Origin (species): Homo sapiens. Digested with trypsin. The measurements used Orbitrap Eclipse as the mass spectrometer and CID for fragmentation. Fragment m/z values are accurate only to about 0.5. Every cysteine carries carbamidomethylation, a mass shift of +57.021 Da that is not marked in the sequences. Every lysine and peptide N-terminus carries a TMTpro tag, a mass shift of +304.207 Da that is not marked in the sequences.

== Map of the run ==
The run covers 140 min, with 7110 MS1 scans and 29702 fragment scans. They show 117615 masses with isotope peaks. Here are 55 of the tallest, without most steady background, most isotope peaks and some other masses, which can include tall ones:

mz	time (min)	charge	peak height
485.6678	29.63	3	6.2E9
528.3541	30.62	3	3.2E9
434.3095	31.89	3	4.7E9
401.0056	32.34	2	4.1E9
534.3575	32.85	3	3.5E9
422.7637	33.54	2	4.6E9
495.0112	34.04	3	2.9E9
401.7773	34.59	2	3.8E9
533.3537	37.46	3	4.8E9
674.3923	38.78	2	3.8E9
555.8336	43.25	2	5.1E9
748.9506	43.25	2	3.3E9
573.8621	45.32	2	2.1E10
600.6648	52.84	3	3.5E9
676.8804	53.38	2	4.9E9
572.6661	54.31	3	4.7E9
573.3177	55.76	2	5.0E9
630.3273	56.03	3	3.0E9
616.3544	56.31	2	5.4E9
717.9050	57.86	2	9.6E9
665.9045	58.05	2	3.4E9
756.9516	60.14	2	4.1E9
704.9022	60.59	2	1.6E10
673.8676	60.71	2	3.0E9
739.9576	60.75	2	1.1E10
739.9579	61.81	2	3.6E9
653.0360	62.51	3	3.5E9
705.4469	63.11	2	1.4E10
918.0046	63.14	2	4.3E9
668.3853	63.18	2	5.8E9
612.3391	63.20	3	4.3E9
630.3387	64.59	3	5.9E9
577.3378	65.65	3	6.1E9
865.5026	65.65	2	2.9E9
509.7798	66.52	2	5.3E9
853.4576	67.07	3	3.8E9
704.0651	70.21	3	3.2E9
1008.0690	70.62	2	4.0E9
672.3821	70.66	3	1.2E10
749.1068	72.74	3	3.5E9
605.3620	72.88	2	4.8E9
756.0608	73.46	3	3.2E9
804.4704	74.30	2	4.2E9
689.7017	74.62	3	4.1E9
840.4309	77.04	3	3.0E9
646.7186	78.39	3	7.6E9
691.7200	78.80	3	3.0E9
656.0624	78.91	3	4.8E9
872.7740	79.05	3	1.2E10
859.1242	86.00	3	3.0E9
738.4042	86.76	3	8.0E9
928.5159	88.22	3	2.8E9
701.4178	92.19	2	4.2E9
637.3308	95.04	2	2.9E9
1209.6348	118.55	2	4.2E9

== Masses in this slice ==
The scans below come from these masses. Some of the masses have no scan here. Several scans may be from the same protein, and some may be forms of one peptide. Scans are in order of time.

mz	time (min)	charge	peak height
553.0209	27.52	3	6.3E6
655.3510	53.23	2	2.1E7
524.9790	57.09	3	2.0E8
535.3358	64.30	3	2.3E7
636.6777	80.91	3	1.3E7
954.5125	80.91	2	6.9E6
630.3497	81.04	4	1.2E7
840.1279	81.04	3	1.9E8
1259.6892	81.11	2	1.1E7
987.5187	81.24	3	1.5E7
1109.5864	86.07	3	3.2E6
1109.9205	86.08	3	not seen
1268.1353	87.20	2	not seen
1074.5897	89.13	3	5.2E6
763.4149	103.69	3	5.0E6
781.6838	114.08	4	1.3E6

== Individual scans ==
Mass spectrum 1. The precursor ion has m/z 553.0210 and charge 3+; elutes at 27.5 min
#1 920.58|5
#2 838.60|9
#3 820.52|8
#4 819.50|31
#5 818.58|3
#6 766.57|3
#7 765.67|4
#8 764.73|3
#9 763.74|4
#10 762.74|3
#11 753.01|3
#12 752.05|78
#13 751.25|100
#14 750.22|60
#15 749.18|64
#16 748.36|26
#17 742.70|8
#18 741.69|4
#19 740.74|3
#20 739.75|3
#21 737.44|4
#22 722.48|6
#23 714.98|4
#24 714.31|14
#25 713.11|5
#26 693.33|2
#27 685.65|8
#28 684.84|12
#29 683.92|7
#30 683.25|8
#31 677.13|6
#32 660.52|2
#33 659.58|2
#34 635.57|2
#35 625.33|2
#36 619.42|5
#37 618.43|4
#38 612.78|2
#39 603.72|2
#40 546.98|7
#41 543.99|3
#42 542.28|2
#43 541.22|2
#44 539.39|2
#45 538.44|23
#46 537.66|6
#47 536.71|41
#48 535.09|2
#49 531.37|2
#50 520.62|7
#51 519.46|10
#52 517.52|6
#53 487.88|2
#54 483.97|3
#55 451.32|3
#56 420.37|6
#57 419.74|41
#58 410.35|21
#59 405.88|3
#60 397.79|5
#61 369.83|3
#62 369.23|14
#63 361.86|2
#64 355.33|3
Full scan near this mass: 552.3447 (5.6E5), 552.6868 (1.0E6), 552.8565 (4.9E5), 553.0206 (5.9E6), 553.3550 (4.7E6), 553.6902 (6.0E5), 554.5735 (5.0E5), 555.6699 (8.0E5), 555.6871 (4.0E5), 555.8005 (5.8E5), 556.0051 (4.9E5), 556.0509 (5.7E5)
What each peak is: {"369.23": "b1^2", "410.35": "y5^2", "419.74": "b2^2", "451.32": "y1", "538.44": "y2", "539.39": "y2 13C", "625.33": "y3", "722.48": "y4", "737.44": "b1", "819.50": "y5", "820.52": "y5 13C", "838.60": "b2", "920.58": "y6"}
Best hit: KTPPSSK
Match confidence: near certain
Source protein: AP-3 complex subunit beta-2 (AP3B2, Q13367)

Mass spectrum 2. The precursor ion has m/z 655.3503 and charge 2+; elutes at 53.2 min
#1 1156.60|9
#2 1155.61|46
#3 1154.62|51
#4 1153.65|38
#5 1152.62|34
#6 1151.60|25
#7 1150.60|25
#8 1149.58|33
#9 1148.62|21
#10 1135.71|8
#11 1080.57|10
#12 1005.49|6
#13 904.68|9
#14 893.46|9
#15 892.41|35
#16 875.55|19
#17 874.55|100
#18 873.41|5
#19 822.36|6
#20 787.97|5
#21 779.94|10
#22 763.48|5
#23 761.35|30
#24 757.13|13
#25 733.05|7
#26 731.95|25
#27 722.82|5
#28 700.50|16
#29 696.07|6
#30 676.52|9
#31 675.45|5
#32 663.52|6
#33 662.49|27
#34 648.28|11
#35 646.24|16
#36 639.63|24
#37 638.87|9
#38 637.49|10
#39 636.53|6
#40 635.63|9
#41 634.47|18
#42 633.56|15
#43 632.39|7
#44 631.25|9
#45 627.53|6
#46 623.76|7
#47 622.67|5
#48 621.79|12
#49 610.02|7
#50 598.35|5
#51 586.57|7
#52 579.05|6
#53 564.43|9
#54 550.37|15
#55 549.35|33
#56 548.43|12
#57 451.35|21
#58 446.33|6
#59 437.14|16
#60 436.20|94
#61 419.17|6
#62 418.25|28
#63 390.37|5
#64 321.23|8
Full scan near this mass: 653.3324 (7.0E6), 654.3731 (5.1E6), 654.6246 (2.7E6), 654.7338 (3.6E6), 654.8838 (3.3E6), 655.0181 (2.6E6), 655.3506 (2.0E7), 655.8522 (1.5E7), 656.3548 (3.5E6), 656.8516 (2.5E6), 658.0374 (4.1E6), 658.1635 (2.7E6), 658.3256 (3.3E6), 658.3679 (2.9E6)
What each peak is: {"390.37": "a1", "418.25": "b1", "436.20": "y3", "437.14": "y3 13C", "549.35": "b2", "550.37": "b2 13C", "631.25": "y5-NH3", "634.47": "a3", "646.24": "parent-H2O^2", "648.28": "y5", "662.49": "b3", "663.52": "b3 13C", "761.35": "y6", "874.55": "b5", "875.55": "b5 13C", "892.41": "y7", "893.46": "y7 13C", "1135.71": "b7"}
Best hit: LMLPDTCR
Match confidence: very likely
Source protein: AP-3 complex subunit beta-2 (AP3B2, Q13367)

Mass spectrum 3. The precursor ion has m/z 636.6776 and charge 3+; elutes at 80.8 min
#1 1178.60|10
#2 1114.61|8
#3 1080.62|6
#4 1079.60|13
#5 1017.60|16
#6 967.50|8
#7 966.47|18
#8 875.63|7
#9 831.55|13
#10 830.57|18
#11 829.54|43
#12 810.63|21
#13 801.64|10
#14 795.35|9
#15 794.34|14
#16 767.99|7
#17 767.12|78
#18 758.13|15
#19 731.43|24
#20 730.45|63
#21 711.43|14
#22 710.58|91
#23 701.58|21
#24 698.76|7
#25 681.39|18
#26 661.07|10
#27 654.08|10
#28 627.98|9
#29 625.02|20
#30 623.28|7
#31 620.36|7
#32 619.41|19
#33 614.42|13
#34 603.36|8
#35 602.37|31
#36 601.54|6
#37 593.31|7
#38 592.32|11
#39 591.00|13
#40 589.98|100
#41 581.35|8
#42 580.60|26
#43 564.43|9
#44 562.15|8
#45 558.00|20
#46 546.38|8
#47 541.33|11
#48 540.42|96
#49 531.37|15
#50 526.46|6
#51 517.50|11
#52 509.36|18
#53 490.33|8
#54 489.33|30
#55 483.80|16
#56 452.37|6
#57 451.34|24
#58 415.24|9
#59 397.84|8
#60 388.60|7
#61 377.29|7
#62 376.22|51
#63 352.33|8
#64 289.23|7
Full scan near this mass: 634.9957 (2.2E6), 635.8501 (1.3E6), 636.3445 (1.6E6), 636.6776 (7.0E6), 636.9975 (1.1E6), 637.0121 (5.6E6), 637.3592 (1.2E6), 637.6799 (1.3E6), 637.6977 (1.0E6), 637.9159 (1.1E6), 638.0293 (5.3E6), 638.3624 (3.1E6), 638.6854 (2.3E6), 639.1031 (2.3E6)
What each peak is: {"289.23": "y2", "376.22": "y3", "377.29": "y3 13C", "397.84": "b4^2", "415.24": "y7^2", "489.33": "y4", "490.33": "y4 13C", "531.37": "b7-H2O^2", "540.42": "b7^2", "558.00": "y10^2", "589.98": "b8^2", "602.37": "y5", "603.36": "y5 13C", "614.42": "y11^2", "654.08": "b9^2", "681.39": "b3", "701.58": "b10-H2O^2", "710.58": "b10^2", "730.45": "y6", "731.43": "y6 13C", "758.13": "b11-H2O^2", "767.12": "b11^2", "794.34": "b4", "795.35": "b4 13C", "801.64": "b12-H2O^2", "810.63": "b12^2", "829.54": "y7", "830.57": "y7 13C", "966.47": "b6", "967.50": "b6 13C", "1079.60": "b7", "1080.62": "b7 13C", "1114.61": "y10", "1178.60": "b8"}
Best hit: DTCLN[Deamidated]GLVQLLSNR
Match confidence: very likely
Source protein: AP-3 complex subunit beta-2 (AP3B2, Q13367)

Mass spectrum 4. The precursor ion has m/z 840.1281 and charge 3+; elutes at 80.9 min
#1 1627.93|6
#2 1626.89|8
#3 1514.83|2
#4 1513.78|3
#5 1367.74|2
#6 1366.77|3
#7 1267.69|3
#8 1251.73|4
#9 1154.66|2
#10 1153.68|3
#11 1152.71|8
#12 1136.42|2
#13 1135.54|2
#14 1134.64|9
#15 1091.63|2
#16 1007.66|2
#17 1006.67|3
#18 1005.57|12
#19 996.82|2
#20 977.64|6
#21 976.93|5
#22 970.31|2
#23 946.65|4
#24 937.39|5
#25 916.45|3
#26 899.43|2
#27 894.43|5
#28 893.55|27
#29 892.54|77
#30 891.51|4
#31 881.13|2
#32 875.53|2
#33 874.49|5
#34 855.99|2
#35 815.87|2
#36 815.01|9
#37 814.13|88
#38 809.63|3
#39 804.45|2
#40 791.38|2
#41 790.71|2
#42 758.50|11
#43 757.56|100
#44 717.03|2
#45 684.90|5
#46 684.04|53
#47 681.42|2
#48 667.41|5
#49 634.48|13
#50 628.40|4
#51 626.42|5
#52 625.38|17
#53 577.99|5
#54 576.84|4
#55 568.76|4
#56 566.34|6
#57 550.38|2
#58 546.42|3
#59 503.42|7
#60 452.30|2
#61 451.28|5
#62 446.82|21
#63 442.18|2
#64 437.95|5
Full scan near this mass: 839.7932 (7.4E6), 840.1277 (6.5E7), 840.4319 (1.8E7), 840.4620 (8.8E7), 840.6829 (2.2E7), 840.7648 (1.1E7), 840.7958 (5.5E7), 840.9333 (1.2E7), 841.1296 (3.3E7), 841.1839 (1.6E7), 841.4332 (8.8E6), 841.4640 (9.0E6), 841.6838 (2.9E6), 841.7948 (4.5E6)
What each peak is: {"446.82": "y5^2", "451.28": "y1", "452.30": "y1 13C", "503.42": "y6^2", "566.34": "y2", "568.76": "b8-H2O^2", "576.84": "y7^2", "577.99": "b8^2", "625.38": "b9-H2O^2", "634.48": "b9^2", "667.41": "y3", "684.04": "b10^2", "757.56": "b11^2", "814.13": "b12^2", "874.49": "y5-H2O", "875.53": "y5-H2O 13C", "892.54": "y5", "893.55": "y5 13C", "976.93": "b15^2", "1005.57": "y6", "1006.67": "y6 13C", "1134.64": "y7-H2O", "1135.54": "y7-H2O 13C", "1152.71": "y7", "1153.68": "y7 13C", "1251.73": "y8", "1267.69": "b9", "1366.77": "b10", "1367.74": "b10 13C", "1513.78": "b11", "1514.83": "b11 13C", "1626.89": "b12", "1627.93": "b12 13C"}
Best hit: AQGFTEDTIVFLPQTDK
Match confidence: near certain
Source protein: Prostaglandin-H2 D-isomerase (PTGDS, P41222)

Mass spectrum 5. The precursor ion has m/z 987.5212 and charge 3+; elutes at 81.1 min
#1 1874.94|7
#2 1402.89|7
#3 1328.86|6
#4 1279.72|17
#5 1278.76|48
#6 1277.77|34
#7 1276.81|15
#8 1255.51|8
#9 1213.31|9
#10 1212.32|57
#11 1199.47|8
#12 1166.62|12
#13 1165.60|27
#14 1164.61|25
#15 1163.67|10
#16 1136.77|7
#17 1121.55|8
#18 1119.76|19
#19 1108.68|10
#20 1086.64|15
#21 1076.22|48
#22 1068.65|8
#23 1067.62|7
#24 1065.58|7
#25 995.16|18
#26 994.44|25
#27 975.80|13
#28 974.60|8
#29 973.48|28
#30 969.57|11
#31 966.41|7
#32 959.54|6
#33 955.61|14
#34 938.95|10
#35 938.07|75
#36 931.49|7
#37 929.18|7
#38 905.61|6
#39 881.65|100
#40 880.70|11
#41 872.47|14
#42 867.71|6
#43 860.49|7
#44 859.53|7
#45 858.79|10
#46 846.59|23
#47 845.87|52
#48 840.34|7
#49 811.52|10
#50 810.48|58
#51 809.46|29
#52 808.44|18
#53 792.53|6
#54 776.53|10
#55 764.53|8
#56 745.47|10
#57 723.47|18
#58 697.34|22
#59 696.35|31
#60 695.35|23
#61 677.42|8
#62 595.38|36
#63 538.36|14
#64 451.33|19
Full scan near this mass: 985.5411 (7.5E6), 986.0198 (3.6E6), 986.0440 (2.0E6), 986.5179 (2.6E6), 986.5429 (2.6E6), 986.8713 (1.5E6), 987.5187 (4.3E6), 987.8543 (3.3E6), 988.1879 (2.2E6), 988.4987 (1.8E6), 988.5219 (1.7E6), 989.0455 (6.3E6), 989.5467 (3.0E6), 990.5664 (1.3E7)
What each peak is: {"451.33": "y1", "538.36": "y2", "595.38": "y3", "677.42": "b4", "723.47": "y4", "764.53": "b11^2", "776.53": "b5", "792.53": "y5-H2O", "810.48": "y5", "811.52": "y5 13C", "845.87": "b12^2", "872.47": "b13-H2O^2", "881.65": "b13^2", "905.61": "b6", "929.18": "b14-H2O^2", "938.07": "b14^2", "955.61": "y6-H2O", "973.48": "y6", "974.60": "y6 13C", "994.44": "b15^2", "1068.65": "y7-H2O", "1076.22": "b16^2", "1086.64": "y7", "1119.76": "b17^2", "1121.55": "b8", "1212.32": "b19^2", "1255.51": "b20^2", "1874.94": "b14"}
Best hit: SVSVVETDYDQYALLYSQGSK
Match confidence: near certain
Source protein: Prostaglandin-H2 D-isomerase (PTGDS, P41222)

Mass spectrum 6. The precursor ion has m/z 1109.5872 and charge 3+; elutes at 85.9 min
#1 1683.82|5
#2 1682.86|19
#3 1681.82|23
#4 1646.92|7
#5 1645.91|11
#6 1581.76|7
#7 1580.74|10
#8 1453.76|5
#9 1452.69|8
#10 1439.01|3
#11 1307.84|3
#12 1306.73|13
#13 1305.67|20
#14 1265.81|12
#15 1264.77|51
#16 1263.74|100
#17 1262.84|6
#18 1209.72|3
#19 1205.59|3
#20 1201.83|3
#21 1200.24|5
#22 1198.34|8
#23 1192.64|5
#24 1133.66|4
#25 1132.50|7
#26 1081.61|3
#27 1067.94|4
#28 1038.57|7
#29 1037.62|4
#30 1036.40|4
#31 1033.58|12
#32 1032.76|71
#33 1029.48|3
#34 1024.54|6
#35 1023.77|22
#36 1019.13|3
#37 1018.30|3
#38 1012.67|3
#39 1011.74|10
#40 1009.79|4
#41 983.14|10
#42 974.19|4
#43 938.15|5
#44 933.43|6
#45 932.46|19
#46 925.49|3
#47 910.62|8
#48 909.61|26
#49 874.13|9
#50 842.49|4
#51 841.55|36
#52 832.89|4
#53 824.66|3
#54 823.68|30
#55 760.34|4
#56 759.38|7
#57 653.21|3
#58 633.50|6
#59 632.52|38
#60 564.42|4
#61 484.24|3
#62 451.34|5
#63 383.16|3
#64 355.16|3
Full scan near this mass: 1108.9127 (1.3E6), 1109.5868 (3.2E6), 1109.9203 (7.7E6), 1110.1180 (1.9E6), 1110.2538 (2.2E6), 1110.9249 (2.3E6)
What each peak is: {"451.34": "y1", "564.42": "y2", "632.52": "y8^2", "823.68": "y12^2", "841.55": "b13^2", "874.13": "y13^2", "909.61": "y5", "910.62": "y5 13C", "932.46": "b7", "933.43": "b7 13C", "938.15": "y14^2", "983.14": "b16^2", "1011.74": "y15^2", "1023.77": "b17-H2O^2", "1029.48": "b8", "1032.76": "b17^2", "1037.62": "y6", "1192.64": "b9", "1198.34": "y18^2", "1209.72": "b20^2", "1262.84": "y19^2", "1263.74": "y8", "1264.77": "y8 13C", "1305.67": "b10", "1306.73": "b10 13C", "1452.69": "b11", "1453.76": "b11 13C", "1580.74": "b12", "1581.76": "b12 13C", "1645.91": "y12", "1646.92": "y12 13C", "1681.82": "b13", "1682.86": "b13 13C"}
Best hit: GAGPESEPYIFQTPEGVPEQPTFLK
Match confidence: near certain
Source protein: Neural cell adhesion molecule L1-like protein (CHL1, O00533)

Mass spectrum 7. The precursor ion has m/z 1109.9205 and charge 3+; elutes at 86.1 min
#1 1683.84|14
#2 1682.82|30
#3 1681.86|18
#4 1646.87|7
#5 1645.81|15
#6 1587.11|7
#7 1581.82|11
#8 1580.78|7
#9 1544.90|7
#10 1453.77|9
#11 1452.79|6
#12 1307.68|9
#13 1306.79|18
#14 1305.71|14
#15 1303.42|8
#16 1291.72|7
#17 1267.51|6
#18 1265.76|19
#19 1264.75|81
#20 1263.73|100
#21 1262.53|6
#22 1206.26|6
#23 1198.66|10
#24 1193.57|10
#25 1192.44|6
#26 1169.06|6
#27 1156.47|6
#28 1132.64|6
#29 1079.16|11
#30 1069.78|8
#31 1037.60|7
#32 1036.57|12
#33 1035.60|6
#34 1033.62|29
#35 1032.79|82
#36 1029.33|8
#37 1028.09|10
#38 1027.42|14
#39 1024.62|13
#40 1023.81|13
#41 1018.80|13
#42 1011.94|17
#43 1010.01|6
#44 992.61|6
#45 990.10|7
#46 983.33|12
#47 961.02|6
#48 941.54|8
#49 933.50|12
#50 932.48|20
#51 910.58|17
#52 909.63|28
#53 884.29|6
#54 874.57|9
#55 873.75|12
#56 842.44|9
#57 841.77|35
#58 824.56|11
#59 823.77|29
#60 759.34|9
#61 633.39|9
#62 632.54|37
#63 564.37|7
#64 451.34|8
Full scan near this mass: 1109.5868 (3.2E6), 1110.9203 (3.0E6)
What each peak is: {"451.34": "y1", "564.37": "y2", "632.54": "y8^2", "823.77": "y12^2", "841.77": "b13^2", "909.63": "y5", "910.58": "y5 13C", "932.48": "b7", "933.50": "b7 13C", "983.33": "b16^2", "1011.94": "y15^2", "1023.81": "b17-H2O^2", "1032.79": "b17^2", "1263.73": "y8", "1264.75": "y8 13C", "1305.71": "b10", "1452.79": "b11", "1580.78": "b12", "1645.81": "y12", "1646.87": "y12 13C", "1681.86": "b13"}
Best hit: GAGPESEPYIFQTPEGVPEQPTFLK via the M+1 peak
Match confidence: very likely
Source protein: Neural cell adhesion molecule L1-like protein (CHL1, O00533)

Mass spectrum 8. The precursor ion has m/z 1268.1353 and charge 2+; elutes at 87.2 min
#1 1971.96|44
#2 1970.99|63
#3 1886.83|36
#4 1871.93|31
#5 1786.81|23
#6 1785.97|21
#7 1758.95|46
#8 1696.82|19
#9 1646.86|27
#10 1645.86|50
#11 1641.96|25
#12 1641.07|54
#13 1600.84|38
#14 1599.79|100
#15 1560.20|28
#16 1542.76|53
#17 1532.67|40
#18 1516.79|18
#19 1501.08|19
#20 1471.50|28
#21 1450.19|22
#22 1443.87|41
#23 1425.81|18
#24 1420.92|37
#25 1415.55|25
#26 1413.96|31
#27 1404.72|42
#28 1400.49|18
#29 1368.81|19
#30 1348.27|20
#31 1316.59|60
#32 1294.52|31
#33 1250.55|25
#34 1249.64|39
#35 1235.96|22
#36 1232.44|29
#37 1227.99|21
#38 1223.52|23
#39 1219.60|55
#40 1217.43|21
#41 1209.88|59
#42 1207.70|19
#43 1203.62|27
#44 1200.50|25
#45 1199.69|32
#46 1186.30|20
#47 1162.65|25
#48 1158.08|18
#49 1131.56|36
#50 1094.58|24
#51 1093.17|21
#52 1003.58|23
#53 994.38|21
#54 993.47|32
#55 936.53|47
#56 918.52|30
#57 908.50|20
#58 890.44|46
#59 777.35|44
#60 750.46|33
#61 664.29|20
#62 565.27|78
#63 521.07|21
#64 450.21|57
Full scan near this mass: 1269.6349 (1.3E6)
What each peak is: {"450.21": "y3", "565.27": "y4", "664.29": "y5", "750.46": "b4", "777.35": "y6", "890.44": "y7", "908.50": "a5", "918.52": "b5-H2O", "936.53": "b5", "993.47": "b6", "994.38": "b6 13C", "1003.58": "y8", "1131.56": "y10", "1219.60": "b8", "1316.59": "y12", "1404.72": "b10", "1532.67": "b12", "1542.76": "y14", "1599.79": "y15", "1600.84": "y15 13C", "1645.86": "b13", "1646.86": "b13 13C", "1758.95": "b14", "1785.97": "y16", "1786.81": "y16 13C", "1871.93": "b15", "1886.83": "y17", "1970.99": "b16", "1971.96": "b16 13C"}
Best hit: ASWTWGPEGQGAILLVN[Deamidated]CDR
Match confidence: very likely
Source protein: Protein-arginine deiminase type-2 (PADI2, Q9Y2J8)

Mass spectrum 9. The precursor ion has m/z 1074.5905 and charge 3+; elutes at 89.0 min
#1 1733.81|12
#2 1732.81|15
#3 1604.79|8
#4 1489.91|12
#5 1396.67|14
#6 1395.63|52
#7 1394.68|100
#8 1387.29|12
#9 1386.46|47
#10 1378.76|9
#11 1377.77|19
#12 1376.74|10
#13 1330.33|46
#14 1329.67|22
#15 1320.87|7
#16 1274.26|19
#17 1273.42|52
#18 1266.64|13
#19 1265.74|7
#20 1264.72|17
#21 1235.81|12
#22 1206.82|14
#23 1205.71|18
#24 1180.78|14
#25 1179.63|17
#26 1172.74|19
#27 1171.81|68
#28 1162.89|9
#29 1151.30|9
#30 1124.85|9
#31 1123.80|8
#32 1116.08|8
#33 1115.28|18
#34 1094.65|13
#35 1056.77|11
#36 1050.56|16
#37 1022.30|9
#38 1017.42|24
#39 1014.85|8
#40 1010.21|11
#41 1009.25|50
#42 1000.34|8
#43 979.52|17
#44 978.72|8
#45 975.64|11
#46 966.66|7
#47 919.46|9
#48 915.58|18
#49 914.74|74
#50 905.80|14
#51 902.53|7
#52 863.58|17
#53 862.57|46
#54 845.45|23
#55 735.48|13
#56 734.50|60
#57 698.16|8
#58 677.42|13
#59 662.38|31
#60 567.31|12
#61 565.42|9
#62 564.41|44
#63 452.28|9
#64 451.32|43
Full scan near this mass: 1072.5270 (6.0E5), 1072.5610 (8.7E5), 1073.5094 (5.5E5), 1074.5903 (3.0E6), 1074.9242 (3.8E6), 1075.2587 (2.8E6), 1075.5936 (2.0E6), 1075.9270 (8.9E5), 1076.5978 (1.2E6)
What each peak is: {"451.32": "y1", "452.28": "y1 13C", "564.41": "y2", "565.42": "y2 13C", "662.38": "b3", "677.42": "y3", "734.50": "y4", "735.48": "y4 13C", "845.45": "y5-NH3", "862.57": "y5", "863.58": "y5 13C", "914.74": "y14^2", "975.64": "y6", "978.72": "y15^2", "979.52": "b6", "1009.25": "b16^2", "1022.30": "y16^2", "1050.56": "b7", "1115.28": "b18-H2O^2", "1171.81": "b19-H2O^2", "1179.63": "b8", "1205.71": "y8", "1206.82": "y8 13C", "1235.81": "b20-H2O^2", "1266.64": "b9", "1273.42": "b21^2", "1320.87": "b22-H2O^2", "1329.67": "b22^2", "1376.74": "b10-H2O", "1386.46": "b23^2", "1394.68": "b10", "1395.63": "b10 13C", "1489.91": "y11", "1604.79": "b12", "1732.81": "b13", "1733.81": "b13 13C"}
Best hit: VEEPGYAESQPLQGQVETLQGLLK
Match confidence: near certain
Source protein: Spectrin beta chain, non-erythrocytic 5 (SPTBN5, Q9NRC6)

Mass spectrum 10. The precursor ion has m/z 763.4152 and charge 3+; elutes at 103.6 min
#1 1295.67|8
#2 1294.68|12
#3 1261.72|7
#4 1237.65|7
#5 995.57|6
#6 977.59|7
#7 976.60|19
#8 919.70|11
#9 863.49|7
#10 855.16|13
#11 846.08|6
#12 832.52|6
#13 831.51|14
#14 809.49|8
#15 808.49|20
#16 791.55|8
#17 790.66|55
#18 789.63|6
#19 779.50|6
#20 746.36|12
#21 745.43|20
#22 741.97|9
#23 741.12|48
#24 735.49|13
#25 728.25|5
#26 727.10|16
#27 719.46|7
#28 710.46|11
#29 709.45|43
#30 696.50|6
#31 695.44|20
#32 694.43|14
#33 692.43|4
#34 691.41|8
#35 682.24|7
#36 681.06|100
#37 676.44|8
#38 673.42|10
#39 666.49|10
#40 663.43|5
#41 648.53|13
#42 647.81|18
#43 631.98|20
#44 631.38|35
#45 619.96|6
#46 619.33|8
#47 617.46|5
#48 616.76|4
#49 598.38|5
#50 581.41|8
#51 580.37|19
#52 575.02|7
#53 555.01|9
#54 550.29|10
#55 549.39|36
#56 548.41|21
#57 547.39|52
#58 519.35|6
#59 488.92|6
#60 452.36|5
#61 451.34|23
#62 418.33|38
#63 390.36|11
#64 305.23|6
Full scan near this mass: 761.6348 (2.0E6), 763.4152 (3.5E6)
What each peak is: {"390.36": "b4^2", "451.34": "y1", "547.39": "b2-H2O", "548.41": "b2-H2O 13C", "555.01": "b7^2", "580.37": "y2", "581.41": "y2 13C", "619.33": "b8^2", "647.81": "b9^2 or y8^2", "691.41": "y3-H2O", "709.45": "y3", "710.46": "y3 13C", "741.12": "b10^2", "779.50": "b4", "790.66": "b11^2", "808.49": "y4", "809.49": "y4 13C", "846.08": "b12-H2O^2", "855.16": "b12^2", "919.70": "b13^2", "976.60": "y5-H2O", "995.57": "b6", "1237.65": "b8", "1294.68": "b9", "1295.67": "b9 13C"}
Best hit: FLDVSELEGWVEEK
Match confidence: near certain
Source protein: Spectrin beta chain, non-erythrocytic 5 (SPTBN5, Q9NRC6)

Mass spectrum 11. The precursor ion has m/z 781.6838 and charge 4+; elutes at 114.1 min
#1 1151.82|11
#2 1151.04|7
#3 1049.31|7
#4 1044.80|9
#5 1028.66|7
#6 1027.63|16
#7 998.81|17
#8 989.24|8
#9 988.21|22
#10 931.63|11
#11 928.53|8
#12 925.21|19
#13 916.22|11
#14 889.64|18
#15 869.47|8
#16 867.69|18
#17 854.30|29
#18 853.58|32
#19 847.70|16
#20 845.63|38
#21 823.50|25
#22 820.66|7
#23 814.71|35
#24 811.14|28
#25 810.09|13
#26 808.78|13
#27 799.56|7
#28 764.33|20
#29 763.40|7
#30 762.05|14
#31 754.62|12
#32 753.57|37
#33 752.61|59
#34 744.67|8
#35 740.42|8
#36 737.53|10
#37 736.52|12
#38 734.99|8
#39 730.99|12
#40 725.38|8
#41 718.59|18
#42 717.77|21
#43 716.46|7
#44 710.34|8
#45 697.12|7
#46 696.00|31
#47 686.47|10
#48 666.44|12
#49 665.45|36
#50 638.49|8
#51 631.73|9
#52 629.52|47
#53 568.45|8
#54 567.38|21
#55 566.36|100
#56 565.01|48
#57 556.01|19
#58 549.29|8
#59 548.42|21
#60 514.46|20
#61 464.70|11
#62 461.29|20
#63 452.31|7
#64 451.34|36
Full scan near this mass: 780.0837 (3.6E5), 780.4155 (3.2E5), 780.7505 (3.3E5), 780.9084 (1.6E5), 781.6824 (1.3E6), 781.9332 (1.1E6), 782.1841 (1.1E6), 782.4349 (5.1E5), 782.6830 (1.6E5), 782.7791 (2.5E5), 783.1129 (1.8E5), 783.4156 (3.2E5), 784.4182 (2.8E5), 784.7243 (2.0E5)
What each peak is: {"451.34": "y1", "452.31": "y1 13C", "461.29": "b2", "565.01": "b8^2", "566.36": "y2", "567.38": "y2 13C", "665.45": "y3", "666.44": "y3 13C", "686.47": "b4", "696.00": "b10^2", "736.52": "y4", "752.61": "b11^2", "799.56": "b5", "810.09": "b12^2", "811.14": "y13^2", "823.50": "y5", "845.63": "b13^2", "867.69": "y14^2", "925.21": "y15^2", "928.53": "b6", "931.63": "b15^2", "988.21": "b16^2", "998.81": "y16^2", "1027.63": "b7", "1028.66": "b7 13C", "1044.80": "b17^2", "1049.31": "y17^2", "1151.04": "b19^2"}
Best hit: GVPQIEVTFDIDAN[Deamidated]GILNVSAVDK
Match confidence: very likely
Source protein: Heat shock cognate 71 kDa protein (HSPA8, P11142)

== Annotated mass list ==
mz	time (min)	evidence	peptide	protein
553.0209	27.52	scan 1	KTPPSSK	AP3B2
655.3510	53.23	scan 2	LMLPDTCR	AP3B2
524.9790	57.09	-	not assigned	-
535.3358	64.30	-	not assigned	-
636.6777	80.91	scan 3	DTCLN[Deamidated]GLVQLLSNR	AP3B2
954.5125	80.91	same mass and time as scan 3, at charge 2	DTCLN[Deamidated]GLVQLLSNR	AP3B2
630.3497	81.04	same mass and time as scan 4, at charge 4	AQGFTEDTIVFLPQTDK	PTGDS
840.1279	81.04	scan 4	AQGFTEDTIVFLPQTDK	PTGDS
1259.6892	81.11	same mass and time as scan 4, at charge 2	AQGFTEDTIVFLPQTDK	PTGDS
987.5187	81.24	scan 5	SVSVVETDYDQYALLYSQGSK	PTGDS
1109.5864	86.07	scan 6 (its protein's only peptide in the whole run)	GAGPESEPYIFQTPEGVPEQPTFLK	CHL1 (rests on one peptide)
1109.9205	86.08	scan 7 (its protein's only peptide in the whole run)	GAGPESEPYIFQTPEGVPEQPTFLK via the M+1 peak	CHL1 (rests on one peptide)
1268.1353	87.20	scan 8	ASWTWGPEGQGAILLVN[Deamidated]CDR	PADI2
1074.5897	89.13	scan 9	VEEPGYAESQPLQGQVETLQGLLK	SPTBN5
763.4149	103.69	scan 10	FLDVSELEGWVEEK	SPTBN5
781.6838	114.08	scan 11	GVPQIEVTFDIDAN[Deamidated]GILNVSAVDK	HSPA8

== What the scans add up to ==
- Scans 1, 2 and 3: 3 peptides of AP-3 complex subunit beta-2 (AP3B2, Q13367). These scans cover residues 445-458, 792-798 and 999-1006 of its 1082 residues.
- Scans 4 and 5: 2 peptides of Prostaglandin-H2 D-isomerase (PTGDS, P41222). These scans cover residues 117-137 and 169-185 of its 190 residues.
- Scans 9 and 10: 2 peptides of Spectrin beta chain, non-erythrocytic 5 (SPTBN5, Q9NRC6). These scans cover residues 1062-1085 and 1632-1645 of its 3674 residues.